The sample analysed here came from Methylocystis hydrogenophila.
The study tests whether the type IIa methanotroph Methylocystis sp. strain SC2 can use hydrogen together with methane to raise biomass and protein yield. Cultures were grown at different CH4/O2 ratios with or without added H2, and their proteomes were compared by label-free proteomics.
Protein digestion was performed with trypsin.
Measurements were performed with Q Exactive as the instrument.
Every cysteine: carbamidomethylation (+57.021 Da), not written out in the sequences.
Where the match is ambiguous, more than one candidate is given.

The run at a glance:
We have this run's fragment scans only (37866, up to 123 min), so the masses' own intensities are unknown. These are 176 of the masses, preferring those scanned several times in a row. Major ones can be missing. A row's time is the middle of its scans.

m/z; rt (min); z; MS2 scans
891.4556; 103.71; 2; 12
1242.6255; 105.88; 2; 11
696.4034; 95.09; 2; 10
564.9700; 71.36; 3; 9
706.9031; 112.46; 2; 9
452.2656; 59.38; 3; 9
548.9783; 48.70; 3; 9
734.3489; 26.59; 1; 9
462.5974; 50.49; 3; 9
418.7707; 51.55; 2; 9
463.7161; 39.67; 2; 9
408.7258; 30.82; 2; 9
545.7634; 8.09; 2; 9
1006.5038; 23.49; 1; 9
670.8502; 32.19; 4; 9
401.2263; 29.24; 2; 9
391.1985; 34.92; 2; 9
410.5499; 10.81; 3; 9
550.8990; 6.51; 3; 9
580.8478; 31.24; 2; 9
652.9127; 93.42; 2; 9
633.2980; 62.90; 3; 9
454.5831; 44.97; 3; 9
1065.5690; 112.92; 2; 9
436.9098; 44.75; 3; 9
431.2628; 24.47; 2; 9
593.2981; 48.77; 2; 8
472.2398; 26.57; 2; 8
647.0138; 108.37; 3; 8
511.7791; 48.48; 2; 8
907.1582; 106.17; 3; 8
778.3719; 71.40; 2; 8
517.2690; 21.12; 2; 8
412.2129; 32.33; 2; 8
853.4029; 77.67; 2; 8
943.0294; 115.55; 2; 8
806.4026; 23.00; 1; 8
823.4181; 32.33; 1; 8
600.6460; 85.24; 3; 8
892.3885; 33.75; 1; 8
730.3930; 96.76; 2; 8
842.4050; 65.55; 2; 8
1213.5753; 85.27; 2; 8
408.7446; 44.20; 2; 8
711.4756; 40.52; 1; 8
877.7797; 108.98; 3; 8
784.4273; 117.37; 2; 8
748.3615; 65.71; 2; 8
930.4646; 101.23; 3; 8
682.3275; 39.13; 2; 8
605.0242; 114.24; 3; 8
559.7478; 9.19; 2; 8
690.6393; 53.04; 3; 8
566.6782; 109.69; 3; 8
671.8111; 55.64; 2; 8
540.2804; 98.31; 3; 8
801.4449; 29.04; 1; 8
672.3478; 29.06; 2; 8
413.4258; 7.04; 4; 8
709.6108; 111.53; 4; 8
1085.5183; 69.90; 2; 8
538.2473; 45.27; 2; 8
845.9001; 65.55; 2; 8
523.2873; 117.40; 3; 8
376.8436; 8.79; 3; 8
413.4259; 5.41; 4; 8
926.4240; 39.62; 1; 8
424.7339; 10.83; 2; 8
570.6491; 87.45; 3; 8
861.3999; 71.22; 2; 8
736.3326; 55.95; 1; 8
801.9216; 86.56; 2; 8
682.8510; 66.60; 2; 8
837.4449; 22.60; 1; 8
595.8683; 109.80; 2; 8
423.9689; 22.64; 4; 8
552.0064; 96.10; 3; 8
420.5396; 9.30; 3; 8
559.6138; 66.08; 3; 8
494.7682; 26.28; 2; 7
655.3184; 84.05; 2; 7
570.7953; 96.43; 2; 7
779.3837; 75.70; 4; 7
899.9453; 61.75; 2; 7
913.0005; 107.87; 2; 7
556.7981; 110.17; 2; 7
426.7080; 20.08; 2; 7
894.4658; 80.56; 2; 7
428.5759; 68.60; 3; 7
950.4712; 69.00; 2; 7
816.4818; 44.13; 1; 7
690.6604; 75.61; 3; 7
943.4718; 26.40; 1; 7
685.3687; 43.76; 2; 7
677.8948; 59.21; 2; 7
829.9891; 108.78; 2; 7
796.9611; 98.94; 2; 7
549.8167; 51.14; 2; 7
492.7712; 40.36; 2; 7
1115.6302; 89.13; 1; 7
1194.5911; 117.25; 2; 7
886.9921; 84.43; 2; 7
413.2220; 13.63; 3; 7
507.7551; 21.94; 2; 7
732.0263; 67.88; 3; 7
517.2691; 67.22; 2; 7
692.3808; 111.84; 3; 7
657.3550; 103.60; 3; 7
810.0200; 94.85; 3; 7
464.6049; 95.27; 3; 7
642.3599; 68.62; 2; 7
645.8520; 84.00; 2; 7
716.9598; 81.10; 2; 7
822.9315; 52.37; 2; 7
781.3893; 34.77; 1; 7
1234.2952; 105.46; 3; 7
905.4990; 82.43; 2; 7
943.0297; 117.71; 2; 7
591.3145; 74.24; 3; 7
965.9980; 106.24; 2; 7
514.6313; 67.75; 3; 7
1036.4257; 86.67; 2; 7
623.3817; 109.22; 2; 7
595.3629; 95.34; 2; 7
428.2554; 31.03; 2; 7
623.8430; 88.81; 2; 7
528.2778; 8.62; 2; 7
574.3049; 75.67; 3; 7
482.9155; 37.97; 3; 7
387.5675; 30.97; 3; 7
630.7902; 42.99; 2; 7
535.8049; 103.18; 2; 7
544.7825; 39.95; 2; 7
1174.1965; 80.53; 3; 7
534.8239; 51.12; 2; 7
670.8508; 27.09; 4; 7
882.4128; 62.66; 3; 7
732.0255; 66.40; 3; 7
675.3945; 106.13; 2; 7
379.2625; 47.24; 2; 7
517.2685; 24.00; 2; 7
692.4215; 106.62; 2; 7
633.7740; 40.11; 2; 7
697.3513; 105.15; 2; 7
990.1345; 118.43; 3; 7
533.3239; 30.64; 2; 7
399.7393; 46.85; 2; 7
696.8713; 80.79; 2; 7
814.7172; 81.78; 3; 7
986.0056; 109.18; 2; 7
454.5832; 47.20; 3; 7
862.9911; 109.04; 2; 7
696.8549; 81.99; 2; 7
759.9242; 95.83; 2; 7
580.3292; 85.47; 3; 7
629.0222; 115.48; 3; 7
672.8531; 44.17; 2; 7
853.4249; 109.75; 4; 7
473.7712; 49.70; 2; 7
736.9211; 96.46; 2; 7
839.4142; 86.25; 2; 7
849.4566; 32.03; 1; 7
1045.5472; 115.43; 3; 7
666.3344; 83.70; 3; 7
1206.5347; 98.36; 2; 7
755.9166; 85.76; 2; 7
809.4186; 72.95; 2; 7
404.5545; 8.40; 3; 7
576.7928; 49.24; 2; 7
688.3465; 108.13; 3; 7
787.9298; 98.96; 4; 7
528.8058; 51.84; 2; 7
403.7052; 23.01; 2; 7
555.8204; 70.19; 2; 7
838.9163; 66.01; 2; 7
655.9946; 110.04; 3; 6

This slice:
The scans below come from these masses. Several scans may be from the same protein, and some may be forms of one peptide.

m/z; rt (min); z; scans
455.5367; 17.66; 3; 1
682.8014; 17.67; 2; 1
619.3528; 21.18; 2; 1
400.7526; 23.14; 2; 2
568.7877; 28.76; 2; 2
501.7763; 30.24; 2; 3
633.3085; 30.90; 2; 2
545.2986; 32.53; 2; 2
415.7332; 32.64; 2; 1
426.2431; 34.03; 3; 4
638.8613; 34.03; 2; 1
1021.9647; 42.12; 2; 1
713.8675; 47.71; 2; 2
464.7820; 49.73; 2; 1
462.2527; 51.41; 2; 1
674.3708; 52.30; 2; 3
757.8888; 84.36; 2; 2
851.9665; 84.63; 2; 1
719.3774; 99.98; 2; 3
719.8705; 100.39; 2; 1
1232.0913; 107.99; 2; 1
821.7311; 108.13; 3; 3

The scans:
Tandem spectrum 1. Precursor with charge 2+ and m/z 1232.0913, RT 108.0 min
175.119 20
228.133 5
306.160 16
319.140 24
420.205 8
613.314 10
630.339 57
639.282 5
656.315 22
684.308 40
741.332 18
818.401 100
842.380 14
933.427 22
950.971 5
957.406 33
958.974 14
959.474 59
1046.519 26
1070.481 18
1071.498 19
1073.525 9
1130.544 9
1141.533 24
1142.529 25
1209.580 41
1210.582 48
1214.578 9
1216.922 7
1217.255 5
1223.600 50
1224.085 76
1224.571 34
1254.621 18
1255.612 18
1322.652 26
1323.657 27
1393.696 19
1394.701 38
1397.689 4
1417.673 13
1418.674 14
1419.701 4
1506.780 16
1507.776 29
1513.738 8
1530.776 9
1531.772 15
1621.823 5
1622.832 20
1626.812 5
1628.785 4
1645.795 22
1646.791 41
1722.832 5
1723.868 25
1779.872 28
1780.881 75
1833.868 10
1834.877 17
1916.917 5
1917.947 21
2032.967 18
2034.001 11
Annotated peaks: {"y1": 175.119, "y2": 306.160, "y3": 420.205, "y5": 630.339, "y7": 818.401, "y8": 933.427, "y9": 1046.519, "y10": 1209.580, "y11": 1322.652, "y12": 1393.696, "y13": 1506.780, "y14": 1621.823, "y15": 1722.832, "y16": 1779.872, "y17": 1916.917, "y17++": 958.974, "b3": 319.140, "b6": 684.308, "b7": 741.332, "b8": 842.380, "b9": 957.406, "b10": 1070.481, "b11": 1141.533, "b12": 1254.621, "b13": 1417.673, "b14": 1530.776, "b15": 1645.795, "b17": 1833.868, "y5-NH3": 613.314, "b14-NH3": 1513.738, "b15-NH3": 1628.785, "a6": 656.315, "precursor-NH3++": 1223.600, "internal NL": 228.133, "b11 iso1": 1142.529, "y10 iso1": 1210.582, "y11 iso1": 1323.657, "b13 iso1": 1418.674, "y13 iso1": 1507.776, "b14 iso1": 1531.772, "b15 iso1": 1646.791, "b17 iso1": 1834.877}
Assignment: GFNLDHGTDLALYLDGMPLNMR
P(correct): 99%
Source protein: TonB-dependent receptor (EHO51_01055, A0A3G8M1A0, Methylocystis rosea)

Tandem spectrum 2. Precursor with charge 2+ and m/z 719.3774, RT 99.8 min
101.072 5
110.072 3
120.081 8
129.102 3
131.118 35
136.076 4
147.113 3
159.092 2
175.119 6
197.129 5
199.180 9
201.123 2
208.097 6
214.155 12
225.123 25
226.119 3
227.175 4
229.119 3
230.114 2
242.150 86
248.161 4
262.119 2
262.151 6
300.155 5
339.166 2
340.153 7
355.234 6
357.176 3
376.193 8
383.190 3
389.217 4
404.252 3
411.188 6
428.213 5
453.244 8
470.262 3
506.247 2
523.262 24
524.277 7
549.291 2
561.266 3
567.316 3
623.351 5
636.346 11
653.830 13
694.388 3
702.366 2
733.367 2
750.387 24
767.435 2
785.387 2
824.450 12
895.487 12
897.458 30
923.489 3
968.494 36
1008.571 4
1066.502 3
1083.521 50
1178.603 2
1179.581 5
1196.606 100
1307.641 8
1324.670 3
Annotated peaks: {"y1": 175.119, "y2": 262.151, "y3": 376.193, "y4": 523.262, "y5": 636.346, "y6": 750.387, "y7": 897.458, "y8": 968.494, "y9": 1083.521, "y10": 1196.606, "y11": 1324.670, "b2": 242.150, "b3": 355.234, "b4": 470.262, "y6-NH3": 733.367, "y9-NH3": 1066.502, "y10-H2O": 1178.603, "y10-NH3": 1179.581, "y11-NH3": 1307.641, "y11-H2O++": 653.830, "b2-NH3": 225.123, "b7-NH3": 785.387, "a2": 214.155, "internal LD-CO": 201.123, "internal LD": 229.119, "internal FN": 262.119, "internal LDA": 300.155, "internal QLD": 357.176, "internal QLDA": 428.213, "imm Q": 101.072, "imm F": 120.081}
Assignment: IQLDAFNIFNSR
P(correct): 99%
Source protein: TonB-dependent receptor (EHO51_01055, A0A3G8M1A0, Methylocystis rosea)

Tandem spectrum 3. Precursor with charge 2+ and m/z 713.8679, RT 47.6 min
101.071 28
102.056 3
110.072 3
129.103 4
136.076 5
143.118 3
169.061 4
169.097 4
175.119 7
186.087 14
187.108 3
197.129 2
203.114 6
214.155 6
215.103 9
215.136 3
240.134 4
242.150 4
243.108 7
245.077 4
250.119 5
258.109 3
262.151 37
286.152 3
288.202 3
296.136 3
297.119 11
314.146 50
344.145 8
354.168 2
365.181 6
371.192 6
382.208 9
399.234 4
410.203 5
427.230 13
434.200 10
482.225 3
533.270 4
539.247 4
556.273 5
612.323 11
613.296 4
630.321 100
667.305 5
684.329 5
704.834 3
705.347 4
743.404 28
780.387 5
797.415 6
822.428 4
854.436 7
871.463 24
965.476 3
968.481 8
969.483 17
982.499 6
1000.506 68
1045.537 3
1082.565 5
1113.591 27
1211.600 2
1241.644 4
Annotated peaks: {"y1": 175.119, "y2": 262.151, "y4": 434.200, "y5": 533.270, "y6": 630.321, "y7": 743.404, "y8": 871.463, "y9": 1000.506, "y10": 1113.591, "y11": 1241.644, "b2": 186.087, "b3": 314.146, "b4": 427.230, "b5": 556.273, "b6": 684.329, "b7": 797.415, "y6-NH3": 613.296, "y8-NH3": 854.436, "y9-H2O": 982.499, "y11-H2O++": 612.323, "b2-NH3": 169.061, "b3-H2O": 296.136, "b3-NH3": 297.119, "b4-NH3": 410.203, "b5-NH3": 539.247, "b6-NH3": 667.305, "b7-NH3": 780.387, "a3": 286.152, "a4": 399.234, "internal PV": 197.129, "internal QI-CO": 214.155, "internal QI": 242.150, "internal NQ": 243.108, "internal EQ": 258.109, "internal QIE": 371.192, "imm Q": 101.071, "imm E": 102.056}
Assignment: ANQIEQLPVGDSR
P(correct): 99%
Source protein: FHA domain-containing protein (EHO51_14955, A0A3G8M7Q0, Methylocystis rosea)

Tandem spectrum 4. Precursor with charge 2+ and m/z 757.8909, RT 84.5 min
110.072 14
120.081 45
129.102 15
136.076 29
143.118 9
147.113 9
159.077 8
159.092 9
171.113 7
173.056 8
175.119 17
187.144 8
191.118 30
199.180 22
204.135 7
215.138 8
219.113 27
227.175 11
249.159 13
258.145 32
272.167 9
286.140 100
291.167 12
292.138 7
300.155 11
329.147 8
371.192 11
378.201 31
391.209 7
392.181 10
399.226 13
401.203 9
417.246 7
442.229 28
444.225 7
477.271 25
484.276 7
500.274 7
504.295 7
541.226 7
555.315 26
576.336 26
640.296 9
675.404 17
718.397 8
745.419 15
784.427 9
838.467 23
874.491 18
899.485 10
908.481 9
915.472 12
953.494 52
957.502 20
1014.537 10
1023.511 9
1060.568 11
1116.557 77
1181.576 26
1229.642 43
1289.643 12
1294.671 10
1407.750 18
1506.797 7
Annotated peaks: {"y1": 147.113, "y2": 204.135, "y3": 291.167, "y4": 378.201, "y5": 477.271, "y6": 576.336, "y7": 675.404, "y8": 838.467, "y9": 953.494, "y10": 1116.557, "y11": 1229.642, "b2": 173.056, "b3": 286.140, "b4": 399.226, "y1-H2O": 129.102, "a3": 258.145, "internal GI-CO": 143.118, "internal GI": 171.113, "internal IL-CO": 199.180, "internal IL": 227.175, "internal LYD": 392.181, "internal YDYV": 541.226, "imm Y": 136.076}
Assignment: DGILYDYVVVSSGK
P(correct): 99%
Source protein: FHA domain-containing protein (EHO51_14955, A0A3G8M7Q0, Methylocystis rosea)

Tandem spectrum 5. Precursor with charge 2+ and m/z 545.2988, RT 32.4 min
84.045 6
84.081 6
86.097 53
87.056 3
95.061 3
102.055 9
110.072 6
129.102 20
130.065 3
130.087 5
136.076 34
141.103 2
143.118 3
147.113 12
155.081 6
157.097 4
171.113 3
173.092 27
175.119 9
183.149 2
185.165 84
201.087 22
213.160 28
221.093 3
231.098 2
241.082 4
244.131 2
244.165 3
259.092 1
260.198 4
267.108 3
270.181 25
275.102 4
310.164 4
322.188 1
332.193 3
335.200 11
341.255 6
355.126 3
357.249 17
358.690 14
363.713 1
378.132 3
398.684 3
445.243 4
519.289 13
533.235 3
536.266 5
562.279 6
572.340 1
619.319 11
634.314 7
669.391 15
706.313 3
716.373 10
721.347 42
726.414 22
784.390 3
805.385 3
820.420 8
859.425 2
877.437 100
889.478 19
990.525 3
Annotated peaks: {"y1": 175.119, "y5": 519.289, "y6": 634.314, "y7": 721.347, "y8": 820.420, "y9": 877.437, "y10": 990.525, "b2": 213.160, "b3": 270.181, "y9-H2O": 859.425, "a2": 185.165, "internal GV-CO": 129.102, "internal IG-CO": 143.118, "internal TA-H2O": 155.081, "internal GV": 157.097, "internal IG": 171.113, "internal TA": 173.092, "internal GVS": 244.131, "imm L/I": 86.097}
Assignment: VIGVSDTAATR
P(correct): 99%
Source protein: FHA domain-containing protein (EHO51_14955, A0A3G8M7Q0, Methylocystis rosea)
Apparently also in the isolation window: AEYGPSQPLK, 2+, precursor 545.28. Ions: y1 147.113, b2 201.087, y2 260.198, y3 357.249, y5 572.340, y6 669.391, y7 726.414, y8 889.478

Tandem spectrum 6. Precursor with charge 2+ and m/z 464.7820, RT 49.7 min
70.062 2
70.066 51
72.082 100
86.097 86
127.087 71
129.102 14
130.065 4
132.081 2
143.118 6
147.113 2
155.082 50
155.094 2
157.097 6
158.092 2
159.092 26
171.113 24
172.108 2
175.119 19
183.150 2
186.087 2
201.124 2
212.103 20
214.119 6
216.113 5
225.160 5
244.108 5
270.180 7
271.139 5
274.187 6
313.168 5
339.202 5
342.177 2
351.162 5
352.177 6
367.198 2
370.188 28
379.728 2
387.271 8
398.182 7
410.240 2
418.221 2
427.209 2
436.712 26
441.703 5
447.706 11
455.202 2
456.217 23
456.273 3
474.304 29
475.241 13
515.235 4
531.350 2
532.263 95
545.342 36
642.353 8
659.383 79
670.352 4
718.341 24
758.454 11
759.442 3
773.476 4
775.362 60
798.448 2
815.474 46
Annotated peaks: {"y1": 175.119, "y2": 274.187, "y3": 387.271, "y4": 474.304, "y5": 545.342, "y6": 659.383, "y7": 758.454, "y7++": 379.728, "y8": 815.474, "b2": 171.113, "b3": 270.180, "y1-NH3": 158.092, "y6-NH3": 642.353, "y8-NH3": 798.448, "b4-NH3": 367.198, "a2": 143.118, "precursor-NH3++": 456.273, "internal GV-CO": 129.102, "internal GV": 157.097, "internal NA": 186.087, "internal SL": 201.124, "internal VN": 214.119, "internal GVN": 271.139, "internal GVNA": 342.177, "imm V": 72.082, "imm L/I": 86.097}
Assignment: LGVNASLVR
P(correct): 99%
Source protein: FHA domain-containing protein (EHO51_14955, A0A3G8M7Q0, Methylocystis rosea)
Apparently also in the isolation window: GPGWGGGWR, 2+, precursor 465.22. Ions: b2 155.082, b3 212.103, b4 398.182, y3 418.221, b5 455.202, y4 475.241, y5 532.263, y6 718.341, y7 775.362

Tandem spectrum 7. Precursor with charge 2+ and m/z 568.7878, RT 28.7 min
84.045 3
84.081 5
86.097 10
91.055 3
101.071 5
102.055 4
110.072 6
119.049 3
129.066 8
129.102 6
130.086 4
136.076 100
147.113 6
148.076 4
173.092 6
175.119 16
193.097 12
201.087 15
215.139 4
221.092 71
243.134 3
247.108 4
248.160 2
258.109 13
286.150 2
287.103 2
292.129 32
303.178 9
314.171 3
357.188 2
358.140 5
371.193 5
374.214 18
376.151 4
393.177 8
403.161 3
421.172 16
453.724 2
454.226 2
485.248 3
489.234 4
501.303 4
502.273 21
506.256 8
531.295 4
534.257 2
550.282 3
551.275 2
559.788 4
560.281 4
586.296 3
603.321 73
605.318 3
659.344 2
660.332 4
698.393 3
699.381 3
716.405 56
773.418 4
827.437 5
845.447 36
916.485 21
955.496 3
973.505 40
Annotated peaks: {"y1": 175.119, "y2": 303.178, "y3": 374.214, "y4": 502.273, "y5": 603.321, "y6": 716.405, "y7": 845.447, "y8": 916.485, "y9": 973.505, "b2": 221.092, "b3": 292.129, "b4": 421.172, "b5": 534.257, "y2-NH3": 286.150, "y3-NH3": 357.188, "y4-NH3": 485.248, "y5-NH3": 586.296, "y6-H2O": 698.393, "y6-NH3": 699.381, "y7-H2O": 827.437, "y9-H2O": 955.496, "b4-H2O": 403.161, "a2": 193.097, "a4": 393.177, "precursor-H2O++": 559.788, "internal GA": 129.066, "internal AE-CO": 173.092, "internal AE": 201.087, "internal LT": 215.139, "internal EL": 243.134, "internal GAE": 258.109, "internal AEL": 314.171, "internal GAEL": 371.193, "imm E-H2O": 84.045, "imm L/I": 86.097, "imm Q": 101.071, "imm E": 102.055, "imm Y": 136.076}
Assignment: YGAELTQAQR
P(correct): 99%
Source protein: FHA domain-containing protein (EHO51_14955, A0A3G8M7Q0, Methylocystis rosea)

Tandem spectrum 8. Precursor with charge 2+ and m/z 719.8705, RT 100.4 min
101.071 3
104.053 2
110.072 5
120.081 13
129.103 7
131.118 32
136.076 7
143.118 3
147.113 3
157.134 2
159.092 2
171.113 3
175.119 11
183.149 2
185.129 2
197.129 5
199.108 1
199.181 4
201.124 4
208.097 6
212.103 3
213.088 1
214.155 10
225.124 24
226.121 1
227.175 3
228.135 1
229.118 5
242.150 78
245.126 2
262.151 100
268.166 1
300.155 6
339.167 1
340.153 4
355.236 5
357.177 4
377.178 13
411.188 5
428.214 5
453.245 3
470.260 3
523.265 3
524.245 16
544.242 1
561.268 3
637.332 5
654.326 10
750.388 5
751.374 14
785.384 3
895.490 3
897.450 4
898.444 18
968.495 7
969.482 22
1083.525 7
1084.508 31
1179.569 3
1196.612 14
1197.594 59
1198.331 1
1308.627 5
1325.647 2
Against scan 2, this peptide measures about 0.99 Da heavier. Recurring here: that scan's b2, b3, b4, y1 and y2. Moved by the same mass: scan 2's y3 to 377.178, y4 to 524.245, y5 to 637.332, y6 to 751.374, y7 to 898.444.
Annotated peaks: {"y1": 175.119, "y2": 262.151, "y3": 377.178, "y4": 524.245, "y5": 637.332, "y6": 751.374, "y7": 898.444, "y8": 969.482, "y9": 1084.508, "y10": 1197.594, "y11": 1325.647, "b2": 242.150, "b3": 355.236, "b4": 470.260, "y2-NH3": 245.126, "y10-H2O": 1179.569, "y11-NH3": 1308.627, "y11-H2O++": 654.326, "b2-NH3": 225.124, "b7-NH3": 785.384, "a2": 214.155, "internal LD-CO": 201.124, "internal NI": 228.135, "internal LD": 229.118, "internal LDA": 300.155, "internal QLD": 357.177, "internal QLDA": 428.214, "imm Q": 101.071, "imm F": 120.081}
Assignment: IQLDAFNIFN[Deamidated]SR
P(correct): 99%
Source protein: TonB-dependent receptor (EHO51_01055, A0A3G8M1A0, Methylocystis rosea)

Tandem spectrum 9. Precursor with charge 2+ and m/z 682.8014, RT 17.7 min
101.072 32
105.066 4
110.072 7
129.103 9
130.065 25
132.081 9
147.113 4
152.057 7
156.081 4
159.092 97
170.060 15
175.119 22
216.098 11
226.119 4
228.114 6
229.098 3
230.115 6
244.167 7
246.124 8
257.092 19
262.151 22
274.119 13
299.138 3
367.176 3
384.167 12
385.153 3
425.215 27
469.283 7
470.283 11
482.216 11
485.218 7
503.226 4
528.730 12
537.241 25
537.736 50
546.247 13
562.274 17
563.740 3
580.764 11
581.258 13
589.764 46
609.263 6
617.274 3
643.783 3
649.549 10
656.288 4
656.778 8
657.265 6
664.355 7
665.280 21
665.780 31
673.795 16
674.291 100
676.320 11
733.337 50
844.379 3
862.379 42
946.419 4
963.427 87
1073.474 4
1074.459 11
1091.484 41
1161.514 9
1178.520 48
Annotated peaks: {"y1": 175.119, "y2": 262.151, "y3": 425.215, "y4": 562.274, "y5": 676.320, "y6": 733.337, "y6++": 367.176, "y7": 862.379, "y8": 963.427, "y8++": 482.216, "y9": 1091.484, "y9++": 546.247, "y10": 1178.520, "y10++": 589.764, "b2": 274.119, "b4": 503.226, "y7-H2O": 844.379, "y9-H2O": 1073.474, "y9-NH3": 1074.459, "y9-H2O++": 537.241, "y9-NH3++": 537.736, "y10-H2O++": 580.764, "b3-H2O": 384.167, "b3-NH3": 385.153, "b4-H2O": 485.218, "a2": 246.124, "precursor-H2O++": 673.795, "precursor-NH3++": 674.291, "internal SQ": 216.098, "internal QT": 230.115, "imm Q": 101.072, "imm H": 110.072, "imm W": 159.092}
Assignment: WSQTEGNHYSR
P(correct): 99%
Source protein: TonB-dependent receptor (EHO51_01055, A0A3G8M1A0, Methylocystis rosea)

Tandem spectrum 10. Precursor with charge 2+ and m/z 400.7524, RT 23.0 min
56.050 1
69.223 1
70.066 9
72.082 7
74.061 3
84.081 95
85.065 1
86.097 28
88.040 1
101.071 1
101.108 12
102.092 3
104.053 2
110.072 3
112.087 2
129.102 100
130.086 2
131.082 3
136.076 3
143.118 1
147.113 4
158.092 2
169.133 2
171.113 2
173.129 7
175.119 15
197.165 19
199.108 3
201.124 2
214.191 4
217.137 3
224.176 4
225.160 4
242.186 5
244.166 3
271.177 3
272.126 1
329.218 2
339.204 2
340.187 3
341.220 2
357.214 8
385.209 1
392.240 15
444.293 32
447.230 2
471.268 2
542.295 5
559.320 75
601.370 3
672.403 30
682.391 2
Annotated peaks: {"y1": 175.119, "y4": 444.293, "y5": 559.320, "y6": 672.403, "b2": 242.186, "b3": 357.214, "y1-NH3": 158.092, "y2-NH3": 271.177, "y5-NH3": 542.295, "b2-H2O": 224.176, "b2-NH3": 225.160, "b3-H2O": 339.204, "b3-NH3": 340.187, "b4-NH3++": 199.108, "a1": 101.108, "a2": 214.191, "a3": 329.218, "precursor-NH3++": 392.240, "internal N[Deamidated]GV": 272.126, "internal IN[Deamidated]GV": 385.209, "imm V": 72.082, "imm K-NH3": 84.081, "imm L/I": 86.097, "imm R-NH3": 112.087}
Assignment: KIN[Deamidated]GVLR
P(correct): 90%
Not ruled out: KIN[Deamidated]GVIR, probability 10%
These differ only by I and L, which have the same mass.
Source protein: TonB-dependent receptor (EHO51_01055, A0A3G8M1A0, Methylocystis rosea)

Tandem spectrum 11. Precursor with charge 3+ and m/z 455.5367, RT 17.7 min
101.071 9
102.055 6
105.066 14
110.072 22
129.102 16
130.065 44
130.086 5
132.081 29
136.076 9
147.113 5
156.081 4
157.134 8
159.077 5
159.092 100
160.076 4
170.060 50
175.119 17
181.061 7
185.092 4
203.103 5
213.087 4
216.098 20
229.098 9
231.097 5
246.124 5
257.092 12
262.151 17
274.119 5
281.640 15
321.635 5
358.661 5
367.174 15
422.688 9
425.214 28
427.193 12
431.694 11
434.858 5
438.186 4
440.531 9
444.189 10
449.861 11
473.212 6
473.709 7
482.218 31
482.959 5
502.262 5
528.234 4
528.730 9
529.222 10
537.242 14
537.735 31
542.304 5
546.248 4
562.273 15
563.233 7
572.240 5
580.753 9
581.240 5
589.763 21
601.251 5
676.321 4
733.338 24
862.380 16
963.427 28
The same neutral mass as scan 9, in a different charge state and at about the same time. Shared peaks include scan 9's y5, y6, y6++, y7, y8, y8++, y9++ and y10++.
Annotated peaks: {"y1": 175.119, "y2": 262.151, "y3": 425.214, "y4": 562.273, "y4++": 281.640, "y5": 676.321, "y6": 733.338, "y6++": 367.174, "y7": 862.380, "y7++": 431.694, "y8": 963.427, "y8++": 482.218, "y9++": 546.248, "y10++": 589.763, "b2": 274.119, "y6-NH3++": 358.661, "y7-H2O++": 422.688, "y8-H2O++": 473.212, "y8-NH3++": 473.709, "y9-H2O++": 537.242, "y9-NH3++": 537.735, "y10-H2O++": 580.753, "a2": 246.124, "precursor-NH3+++": 449.861, "internal TE-CO": 203.103, "internal TE-H2O": 213.087, "internal SQ": 216.098, "internal TE": 231.097, "imm Q": 101.071, "imm E": 102.055, "imm H": 110.072, "imm Y": 136.076, "imm W": 159.092}
Assignment: WSQTEGNHYSR
P(correct): 99%
Source protein: TonB-dependent receptor (EHO51_01055, A0A3G8M1A0, Methylocystis rosea)

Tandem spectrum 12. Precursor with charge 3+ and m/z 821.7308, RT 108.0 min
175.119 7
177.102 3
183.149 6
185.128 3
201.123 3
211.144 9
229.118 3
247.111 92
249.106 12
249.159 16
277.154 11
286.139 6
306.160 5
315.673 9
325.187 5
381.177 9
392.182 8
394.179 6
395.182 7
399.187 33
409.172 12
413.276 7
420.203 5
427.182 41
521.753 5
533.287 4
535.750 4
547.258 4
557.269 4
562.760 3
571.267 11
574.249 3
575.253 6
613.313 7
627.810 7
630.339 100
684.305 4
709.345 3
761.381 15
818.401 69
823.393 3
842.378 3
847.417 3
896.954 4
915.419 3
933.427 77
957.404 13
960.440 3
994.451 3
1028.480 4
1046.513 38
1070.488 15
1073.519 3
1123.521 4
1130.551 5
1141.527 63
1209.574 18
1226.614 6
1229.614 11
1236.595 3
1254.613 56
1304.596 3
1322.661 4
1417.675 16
The same neutral mass as scan 1, at another charge and at about the same time. The peaks in common include that scan's y2, y3, y5, y7, y8, y9, y10 and y11.
Annotated peaks: {"y1": 175.119, "y2": 306.160, "y3": 420.203, "y4": 533.287, "y5": 630.339, "y5++": 315.673, "y6": 761.381, "y7": 818.401, "y8": 933.427, "y9": 1046.513, "y10": 1209.574, "y11": 1322.661, "b6": 684.305, "b8": 842.378, "b9": 957.404, "b10": 1070.488, "b10++": 535.750, "b11": 1141.527, "b11++": 571.267, "b12": 1254.613, "b12++": 627.810, "b13": 1417.675, "b13++": 709.345, "b15++": 823.393, "y5-NH3": 613.313, "y8-H2O": 915.419, "b11-H2O": 1123.521, "b11-NH3++": 562.760, "b12-H2O": 1236.595, "a2": 177.102, "a12": 1226.614, "internal PL-CO": 183.149, "internal LA": 185.128, "internal LD-CO": 201.123, "internal PL": 211.144, "internal LD": 229.118, "internal LY-CO": 249.159, "internal LY": 277.154, "internal LDG": 286.139, "internal PLN": 325.187, "internal YLD": 392.182}
Assignment: GFNLDHGTDLALYLDGMPLNMR
P(correct): 99%
Source protein: TonB-dependent receptor (EHO51_01055, A0A3G8M1A0, Methylocystis rosea)

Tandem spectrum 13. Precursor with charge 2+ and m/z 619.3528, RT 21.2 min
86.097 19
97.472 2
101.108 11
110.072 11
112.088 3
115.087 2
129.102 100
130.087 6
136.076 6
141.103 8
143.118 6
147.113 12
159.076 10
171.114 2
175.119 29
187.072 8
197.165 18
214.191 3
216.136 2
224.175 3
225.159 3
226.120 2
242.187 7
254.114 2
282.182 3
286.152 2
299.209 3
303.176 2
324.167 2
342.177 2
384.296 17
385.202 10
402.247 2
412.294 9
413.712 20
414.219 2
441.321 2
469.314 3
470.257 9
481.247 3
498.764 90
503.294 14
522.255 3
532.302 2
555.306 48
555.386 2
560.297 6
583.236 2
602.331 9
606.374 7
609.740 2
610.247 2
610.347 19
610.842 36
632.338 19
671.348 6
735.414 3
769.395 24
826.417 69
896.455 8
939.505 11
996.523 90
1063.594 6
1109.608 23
Annotated peaks: -
Assignment: unassigned

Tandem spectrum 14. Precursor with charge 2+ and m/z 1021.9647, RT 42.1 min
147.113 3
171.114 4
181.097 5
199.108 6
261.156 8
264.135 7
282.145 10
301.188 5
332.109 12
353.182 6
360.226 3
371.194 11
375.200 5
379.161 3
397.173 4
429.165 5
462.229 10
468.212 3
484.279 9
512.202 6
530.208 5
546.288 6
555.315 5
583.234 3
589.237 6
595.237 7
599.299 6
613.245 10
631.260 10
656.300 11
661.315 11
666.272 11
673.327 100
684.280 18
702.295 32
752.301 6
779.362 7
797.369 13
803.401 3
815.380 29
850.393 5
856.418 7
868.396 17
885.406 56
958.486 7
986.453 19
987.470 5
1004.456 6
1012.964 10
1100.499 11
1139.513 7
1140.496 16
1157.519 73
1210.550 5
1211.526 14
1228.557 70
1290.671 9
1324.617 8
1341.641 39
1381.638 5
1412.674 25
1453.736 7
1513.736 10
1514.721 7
Annotated peaks: {"y1": 147.113, "y2": 261.156, "y3": 375.200, "y4": 462.229, "y6": 673.327, "y8": 885.406, "y9": 986.453, "y10": 1100.499, "y11": 1157.519, "y12": 1228.557, "y13": 1341.641, "y14": 1412.674, "y15": 1513.736, "y17++": 856.418, "b3": 332.109, "b4": 429.165, "b5": 530.208, "b6": 631.260, "b7": 702.295, "b8": 815.380, "y6-NH3": 656.300, "y11-H2O": 1139.513, "y12-H2O": 1210.550, "y12-NH3": 1211.526, "y13-NH3": 1324.617, "b5-H2O": 512.202, "b6-H2O": 613.245, "b7-H2O": 684.280, "b8-H2O": 797.369, "precursor-H2O++": 1012.964, "internal PT-CO": 171.114, "internal PT-H2O": 181.097, "internal PT": 199.108, "internal PTTA": 371.194, "internal PTTAL": 484.279, "internal PTTALA": 555.315}
Assignment: TDDPTTALAGNTPDPNSNNK
P(correct): 99%
Source protein: a variant or close relative of FHA domain-containing protein (EHO51_14955, A0A3G8M7Q0, Methylocystis rosea)

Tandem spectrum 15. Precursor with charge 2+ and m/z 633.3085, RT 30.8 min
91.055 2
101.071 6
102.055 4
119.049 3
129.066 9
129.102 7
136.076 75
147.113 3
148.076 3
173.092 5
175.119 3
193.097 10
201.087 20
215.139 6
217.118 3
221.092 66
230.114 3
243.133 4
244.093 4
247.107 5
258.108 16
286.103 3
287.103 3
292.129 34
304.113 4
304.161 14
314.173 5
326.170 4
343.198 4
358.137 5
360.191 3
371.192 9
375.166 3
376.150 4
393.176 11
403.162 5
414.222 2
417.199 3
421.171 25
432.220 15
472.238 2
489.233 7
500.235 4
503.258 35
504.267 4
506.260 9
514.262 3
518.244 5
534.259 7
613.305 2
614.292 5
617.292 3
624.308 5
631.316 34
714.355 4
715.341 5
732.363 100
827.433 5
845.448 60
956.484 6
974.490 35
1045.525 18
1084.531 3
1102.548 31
Against scan 7, the neutral mass is about 129.04 Da heavier. Recurring here: that scan's b2, b3, b4 and b5. Moved by the same mass: that scan's y1 to 304.161 (y2 here), y2 to 432.220 (y3 here), y3 to 503.258 (y4 here), y4 to 631.316 (y5 here), y5 to 732.363 (y6 here).
Annotated peaks: {"y2": 304.161, "y3": 432.220, "y4": 503.258, "y5": 631.316, "y6": 732.363, "y7": 845.448, "y8": 974.490, "y9": 1045.525, "y10": 1102.548, "b2": 221.092, "b3": 292.129, "b4": 421.171, "b5": 534.259, "y5-H2O": 613.305, "y5-NH3": 614.292, "y6-H2O": 714.355, "y6-NH3": 715.341, "y7-H2O": 827.433, "y7-H2O++": 414.222, "y8-H2O": 956.484, "y9-H2O++": 514.262, "y10-H2O": 1084.531, "b4-H2O": 403.162, "b6-H2O": 617.292, "a2": 193.097, "a4": 393.176, "a5": 506.260, "precursor-H2O++": 624.308, "internal GA": 129.066, "internal AE-CO": 173.092, "internal AE": 201.087, "internal LT": 215.139, "internal TQ": 230.114, "internal EL": 243.133, "internal GAE": 258.108, "internal AEL": 314.173, "internal LTQ": 343.198, "internal GAEL": 371.192, "internal ELTQ": 472.238, "imm Q": 101.071, "imm E": 102.055, "imm Y": 136.076}
Assignment: YGAELTQAQRE
P(correct): 99%
Source protein: FHA domain-containing protein (EHO51_14955, A0A3G8M7Q0, Methylocystis rosea)

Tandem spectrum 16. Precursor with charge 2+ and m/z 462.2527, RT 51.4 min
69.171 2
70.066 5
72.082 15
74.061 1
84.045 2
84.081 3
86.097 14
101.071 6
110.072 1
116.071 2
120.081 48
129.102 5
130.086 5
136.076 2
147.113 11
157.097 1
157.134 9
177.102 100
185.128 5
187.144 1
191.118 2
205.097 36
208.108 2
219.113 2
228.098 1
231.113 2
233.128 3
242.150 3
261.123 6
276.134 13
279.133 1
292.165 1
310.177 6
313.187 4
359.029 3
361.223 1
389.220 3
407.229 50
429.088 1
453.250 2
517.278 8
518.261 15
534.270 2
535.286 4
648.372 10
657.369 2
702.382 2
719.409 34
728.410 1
Annotated peaks: {"y1": 147.113, "y2": 310.177, "y3": 407.229, "y4": 535.286, "y5": 648.372, "y6": 719.409, "b2": 205.097, "b3": 276.134, "b4": 389.220, "b5": 517.278, "y1-H2O": 129.102, "y1-NH3": 130.086, "y2-H2O": 292.165, "y4-NH3": 518.261, "y6-NH3": 702.382, "a2": 177.102, "a4": 361.223, "precursor-H2O++": 453.250, "internal AI-CO": 157.134, "internal AI": 185.128, "internal FA-CO": 191.118, "internal FA": 219.113, "internal PY-CO": 233.128, "internal IQ": 242.150, "internal PY": 261.123, "internal AIQ": 313.187, "imm P": 70.066, "imm Q-NH3": 84.045, "imm K-NH3": 84.081, "imm L/I": 86.097, "imm Q": 101.071, "imm F": 120.081, "imm Y": 136.076}
Assignment: GFAIQPYK
P(correct): 99%
Source protein: TonB-dependent receptor (EHO51_01055, A0A3G8M1A0, Methylocystis rosea)

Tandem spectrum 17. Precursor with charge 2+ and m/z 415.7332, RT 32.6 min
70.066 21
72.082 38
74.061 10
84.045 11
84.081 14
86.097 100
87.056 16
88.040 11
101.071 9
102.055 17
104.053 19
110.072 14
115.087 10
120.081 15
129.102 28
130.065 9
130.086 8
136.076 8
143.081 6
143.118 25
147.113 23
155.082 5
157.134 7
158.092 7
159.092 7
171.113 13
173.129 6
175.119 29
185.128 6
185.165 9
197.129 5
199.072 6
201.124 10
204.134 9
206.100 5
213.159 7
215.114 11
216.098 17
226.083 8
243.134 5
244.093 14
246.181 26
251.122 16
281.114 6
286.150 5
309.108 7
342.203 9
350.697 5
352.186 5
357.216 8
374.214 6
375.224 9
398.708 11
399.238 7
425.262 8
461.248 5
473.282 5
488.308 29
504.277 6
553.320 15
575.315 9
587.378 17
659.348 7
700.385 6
Annotated peaks: {"y1": 147.113, "y2": 246.181, "y3": 375.224, "y4": 488.308, "y5": 587.378, "b2": 244.093, "y1-H2O": 129.102, "y1-NH3": 130.086, "y3-H2O": 357.216, "b2-H2O": 226.083, "a1": 87.056, "a2": 216.098, "internal EVL": 342.203, "imm V": 72.082, "imm E-H2O": 84.045, "imm K-NH3": 84.081, "imm L/I": 86.097, "imm E": 102.055}
Assignment: NEVLEVK
P(correct): 99%
Source protein: FHA domain-containing protein (EHO51_14955, A0A3G8M7Q0, Methylocystis rosea)

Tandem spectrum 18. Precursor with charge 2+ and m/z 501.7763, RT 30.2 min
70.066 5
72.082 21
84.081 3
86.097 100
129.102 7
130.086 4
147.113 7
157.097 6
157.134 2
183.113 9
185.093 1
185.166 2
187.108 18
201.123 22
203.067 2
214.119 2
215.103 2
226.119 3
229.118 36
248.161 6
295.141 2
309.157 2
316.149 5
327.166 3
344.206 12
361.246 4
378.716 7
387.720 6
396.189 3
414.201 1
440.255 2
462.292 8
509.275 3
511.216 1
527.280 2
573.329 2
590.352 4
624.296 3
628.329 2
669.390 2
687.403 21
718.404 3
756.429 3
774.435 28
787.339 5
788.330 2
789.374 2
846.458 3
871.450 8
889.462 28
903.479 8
Annotated peaks: {"y1": 147.113, "y2": 248.161, "y3": 361.246, "y4": 462.292, "y5": 590.352, "y6": 687.403, "y6++": 344.206, "y7": 774.435, "y7++": 387.720, "y8": 889.462, "b2": 229.118, "b3": 316.149, "y1-H2O": 129.102, "y1-NH3": 130.086, "y5-NH3": 573.329, "y6-H2O": 669.390, "y7-H2O": 756.429, "y7-H2O++": 378.716, "y8-H2O": 871.450, "b6-H2O": 624.296, "a2": 201.123, "internal SP-CO": 157.097, "internal SP": 185.093, "internal DS": 203.067, "internal PQ": 226.119, "internal PQT-H2O": 309.157, "internal PQT": 327.166, "internal SPQT": 414.201, "imm P": 70.066, "imm K-NH3": 84.081, "imm L/I": 86.097}
Assignment: IDSPQTLTK
P(correct): 99%
Source protein: a variant or close relative of FHA domain-containing protein (EHO51_14955, A0A3G8M7Q0, Methylocystis rosea)

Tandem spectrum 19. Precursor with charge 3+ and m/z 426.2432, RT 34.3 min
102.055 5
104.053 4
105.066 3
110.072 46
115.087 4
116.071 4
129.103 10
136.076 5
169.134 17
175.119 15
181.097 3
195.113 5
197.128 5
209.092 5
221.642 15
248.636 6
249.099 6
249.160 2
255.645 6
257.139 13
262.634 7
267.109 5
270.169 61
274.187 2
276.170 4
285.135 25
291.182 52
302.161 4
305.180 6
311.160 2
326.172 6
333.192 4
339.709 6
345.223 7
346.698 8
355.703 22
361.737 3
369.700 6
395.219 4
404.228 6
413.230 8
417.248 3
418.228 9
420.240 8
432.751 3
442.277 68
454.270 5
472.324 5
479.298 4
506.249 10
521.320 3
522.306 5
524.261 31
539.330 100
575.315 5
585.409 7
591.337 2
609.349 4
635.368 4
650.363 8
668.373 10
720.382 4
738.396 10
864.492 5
Annotated peaks: {"y1": 175.119, "y2": 274.187, "y3": 345.223, "y4": 442.277, "y4++": 221.642, "y5": 539.330, "y5++": 270.169, "y6": 668.373, "y8": 864.492, "y8++": 432.751, "b2": 285.135, "b3": 413.230, "b4++": 255.645, "b5": 609.349, "b5++": 305.180, "b6": 738.396, "b6++": 369.700, "b7++": 418.228, "y5-NH3": 522.306, "y6-H2O": 650.363, "b3-H2O": 395.219, "b5-H2O": 591.337, "b6-H2O": 720.382, "a2": 257.139, "precursor-H2O+++": 420.240, "internal PV-CO": 169.134, "internal PP": 195.113, "internal PV": 197.128, "internal FK": 276.170, "internal PVE": 326.172, "imm E": 102.055, "imm H": 110.072}
Assignment: HFKPVEPPAVR
P(correct): 99%
Source protein: TonB-dependent receptor (EHO51_01055, A0A3G8M1A0, Methylocystis rosea)

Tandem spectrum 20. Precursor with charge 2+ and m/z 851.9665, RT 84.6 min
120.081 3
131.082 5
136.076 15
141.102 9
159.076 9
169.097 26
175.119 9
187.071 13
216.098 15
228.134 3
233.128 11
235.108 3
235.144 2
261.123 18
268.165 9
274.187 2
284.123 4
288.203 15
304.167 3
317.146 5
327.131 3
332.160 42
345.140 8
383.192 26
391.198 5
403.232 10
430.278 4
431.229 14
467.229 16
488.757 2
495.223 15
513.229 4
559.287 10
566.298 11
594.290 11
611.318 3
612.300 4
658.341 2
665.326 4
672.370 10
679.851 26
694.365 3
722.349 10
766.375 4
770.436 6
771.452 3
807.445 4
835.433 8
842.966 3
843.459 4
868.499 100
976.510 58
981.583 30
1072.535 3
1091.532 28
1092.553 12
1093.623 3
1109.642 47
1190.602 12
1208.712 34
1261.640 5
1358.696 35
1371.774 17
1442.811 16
Annotated peaks: {"y1": 175.119, "y2": 274.187, "y4": 430.278, "y7": 771.452, "y8": 868.499, "y9": 981.583, "y10": 1109.642, "y11": 1208.712, "y12": 1371.774, "y13": 1442.811, "y14++": 770.436, "b2": 261.123, "b3": 332.160, "b4": 495.223, "b5": 594.290, "b6": 722.349, "b7": 835.433, "a2": 233.128, "a3": 304.167, "a4": 467.229, "a5": 566.298, "a7": 807.445, "precursor-H2O++": 842.966, "precursor-NH3++": 843.459, "internal PA-CO": 141.102, "internal PA": 169.097, "internal VQ": 228.134, "internal AY": 235.108, "internal YVQ": 391.198, "internal PAYV": 431.229, "internal PAYVQ": 559.287, "internal PAYVQL": 672.370, "imm Y": 136.076}
Assignment: YPAYVQLPNNLGVVR
P(correct): 99%
Source protein: FHA domain-containing protein (EHO51_14955, A0A3G8M7Q0, Methylocystis rosea)
Apparently also in the isolation window: SAGEPAVDPLTFDDLR, 2+, precursor 851.92. Ions: b2 159.076, b3 216.098, y2 288.203, b4 345.140, y3 403.232, b6 513.229, b7 612.300, y5 665.326, y6 766.375, y8 976.510, y9 1091.532, y10 1190.602, y11 1261.640, y12 1358.696

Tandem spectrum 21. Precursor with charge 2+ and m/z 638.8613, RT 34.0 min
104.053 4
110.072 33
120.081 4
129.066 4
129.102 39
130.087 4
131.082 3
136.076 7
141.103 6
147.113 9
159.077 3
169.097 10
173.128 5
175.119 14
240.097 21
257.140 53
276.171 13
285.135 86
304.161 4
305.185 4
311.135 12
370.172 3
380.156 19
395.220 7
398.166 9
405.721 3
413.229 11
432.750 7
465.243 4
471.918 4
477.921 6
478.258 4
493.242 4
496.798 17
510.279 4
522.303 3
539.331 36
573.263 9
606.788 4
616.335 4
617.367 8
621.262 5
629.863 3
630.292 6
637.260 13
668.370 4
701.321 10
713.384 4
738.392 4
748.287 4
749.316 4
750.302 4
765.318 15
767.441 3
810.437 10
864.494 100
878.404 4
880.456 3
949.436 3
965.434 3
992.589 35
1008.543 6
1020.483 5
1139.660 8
The same neutral mass as scan 19, in a different charge state and at about the same time. The peaks in common include scan 19's b2, b3, b6, y1, y5, y6, y8 and y8++.
Annotated peaks: {"y1": 175.119, "y5": 539.331, "y6": 668.370, "y7": 767.441, "y8": 864.494, "y8++": 432.750, "y9": 992.589, "y9++": 496.798, "y10": 1139.660, "b2": 285.135, "b3": 413.229, "b4": 510.279, "b6": 738.392, "y5-NH3": 522.303, "b3-H2O": 395.220, "a2": 257.140, "internal PA-CO": 141.103, "internal PA": 169.097, "internal FK": 276.171, "imm H": 110.072, "imm F": 120.081}
Assignment: HFKPVEPPAVR
P(correct): 99%
Source protein: TonB-dependent receptor (EHO51_01055, A0A3G8M1A0, Methylocystis rosea)

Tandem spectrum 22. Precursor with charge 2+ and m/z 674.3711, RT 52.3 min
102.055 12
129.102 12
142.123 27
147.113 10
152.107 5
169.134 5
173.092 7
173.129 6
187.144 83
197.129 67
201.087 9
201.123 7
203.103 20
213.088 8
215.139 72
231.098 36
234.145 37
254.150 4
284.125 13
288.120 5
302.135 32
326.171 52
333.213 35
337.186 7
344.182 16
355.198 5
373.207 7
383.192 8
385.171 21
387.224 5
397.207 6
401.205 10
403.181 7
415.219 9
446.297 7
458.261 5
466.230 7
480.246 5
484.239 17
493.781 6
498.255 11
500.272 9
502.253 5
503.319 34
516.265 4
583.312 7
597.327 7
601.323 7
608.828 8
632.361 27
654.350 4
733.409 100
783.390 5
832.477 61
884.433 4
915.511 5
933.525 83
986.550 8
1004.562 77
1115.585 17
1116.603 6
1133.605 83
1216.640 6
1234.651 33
Annotated peaks: {"y1": 147.113, "y2": 234.145, "y3": 333.213, "y4": 446.297, "y5": 503.319, "y6": 632.361, "y7": 733.409, "y8": 832.477, "y9": 933.525, "y10": 1004.562, "y11": 1133.605, "y12": 1234.651, "b2": 215.139, "b3": 344.182, "b4": 415.219, "b5": 516.265, "y1-H2O": 129.102, "y9-H2O": 915.511, "y9-H2O++": 458.261, "y10-H2O": 986.550, "y10-H2O++": 493.781, "y11-H2O": 1115.585, "y12-H2O": 1216.640, "y12-H2O++": 608.828, "b2-H2O": 197.129, "b3-H2O": 326.171, "b4-H2O": 397.207, "b5-H2O": 498.255, "b6-H2O": 597.327, "b9-H2O": 884.433, "a2": 187.144, "a4": 387.224, "internal AT": 173.092, "internal TV-CO": 173.129, "internal EA": 201.087, "internal TV": 201.123, "internal TE-CO": 203.103, "internal TE-H2O": 213.088, "internal TE": 231.098, "internal TEA-H2O": 284.125, "internal TEG": 288.120, "internal TEA": 302.135, "internal ATVT": 373.207, "internal EATV": 401.205, "internal TEAT": 403.181, "imm E": 102.055}
Assignment: ITEATVTEGIVSK
P(correct): 99%
Source protein: FHA domain-containing protein (EHO51_14955, A0A3G8M7Q0, Methylocystis rosea)

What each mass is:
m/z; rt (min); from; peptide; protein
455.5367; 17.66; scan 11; WSQTEGNHYSR; TonB-dependent receptor (A0A3G8M1A0)
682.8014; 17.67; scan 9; WSQTEGNHYSR; TonB-dependent receptor (A0A3G8M1A0)
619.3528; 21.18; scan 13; unlabelled; -
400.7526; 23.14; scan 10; KIN[Deamidated]GVLR; TonB-dependent receptor (A0A3G8M1A0)
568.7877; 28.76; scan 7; YGAELTQAQR; FHA domain-containing protein (A0A3G8M7Q0)
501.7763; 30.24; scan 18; IDSPQTLTK; a variant or close relative of FHA domain-containing protein (A0A3G8M7Q0)
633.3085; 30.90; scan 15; YGAELTQAQRE; FHA domain-containing protein (A0A3G8M7Q0)
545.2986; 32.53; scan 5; VIGVSDTAATR; FHA domain-containing protein (A0A3G8M7Q0)
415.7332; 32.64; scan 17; NEVLEVK; FHA domain-containing protein (A0A3G8M7Q0)
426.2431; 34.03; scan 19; HFKPVEPPAVR; TonB-dependent receptor (A0A3G8M1A0)
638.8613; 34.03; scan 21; HFKPVEPPAVR; TonB-dependent receptor (A0A3G8M1A0)
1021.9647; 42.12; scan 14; TDDPTTALAGNTPDPNSNNK; a variant or close relative of FHA domain-containing protein (A0A3G8M7Q0)
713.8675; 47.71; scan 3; ANQIEQLPVGDSR; FHA domain-containing protein (A0A3G8M7Q0)
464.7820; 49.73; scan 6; LGVNASLVR; FHA domain-containing protein (A0A3G8M7Q0)
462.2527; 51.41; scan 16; GFAIQPYK; TonB-dependent receptor (A0A3G8M1A0)
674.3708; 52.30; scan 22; ITEATVTEGIVSK; FHA domain-containing protein (A0A3G8M7Q0)
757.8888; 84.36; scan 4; DGILYDYVVVSSGK; FHA domain-containing protein (A0A3G8M7Q0)
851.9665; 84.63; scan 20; YPAYVQLPNNLGVVR; FHA domain-containing protein (A0A3G8M7Q0)
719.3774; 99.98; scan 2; IQLDAFNIFNSR; TonB-dependent receptor (A0A3G8M1A0)
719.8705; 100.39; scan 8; IQLDAFNIFN[Deamidated]SR; TonB-dependent receptor (A0A3G8M1A0)
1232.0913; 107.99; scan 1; GFNLDHGTDLALYLDGMPLNMR; TonB-dependent receptor (A0A3G8M1A0)
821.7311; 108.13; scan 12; GFNLDHGTDLALYLDGMPLNMR; TonB-dependent receptor (A0A3G8M1A0)

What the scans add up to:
- Scans 1, 2, 8, 9, 10, 11, 12, 16, 19 and 21: 6 peptides of TonB-dependent receptor (EHO51_01055, A0A3G8M1A0, Methylocystis rosea). These scans cover residues 129-150, 217-224, 252-258, 318-328, 723-734 and 773-783 of its 807 residues.
- Scans 3, 4, 5, 6, 7, 14, 15, 17, 18, 20 and 22: 11 peptides of FHA domain-containing protein (EHO51_14955, A0A3G8M7Q0, Methylocystis rosea) or of its close relatives.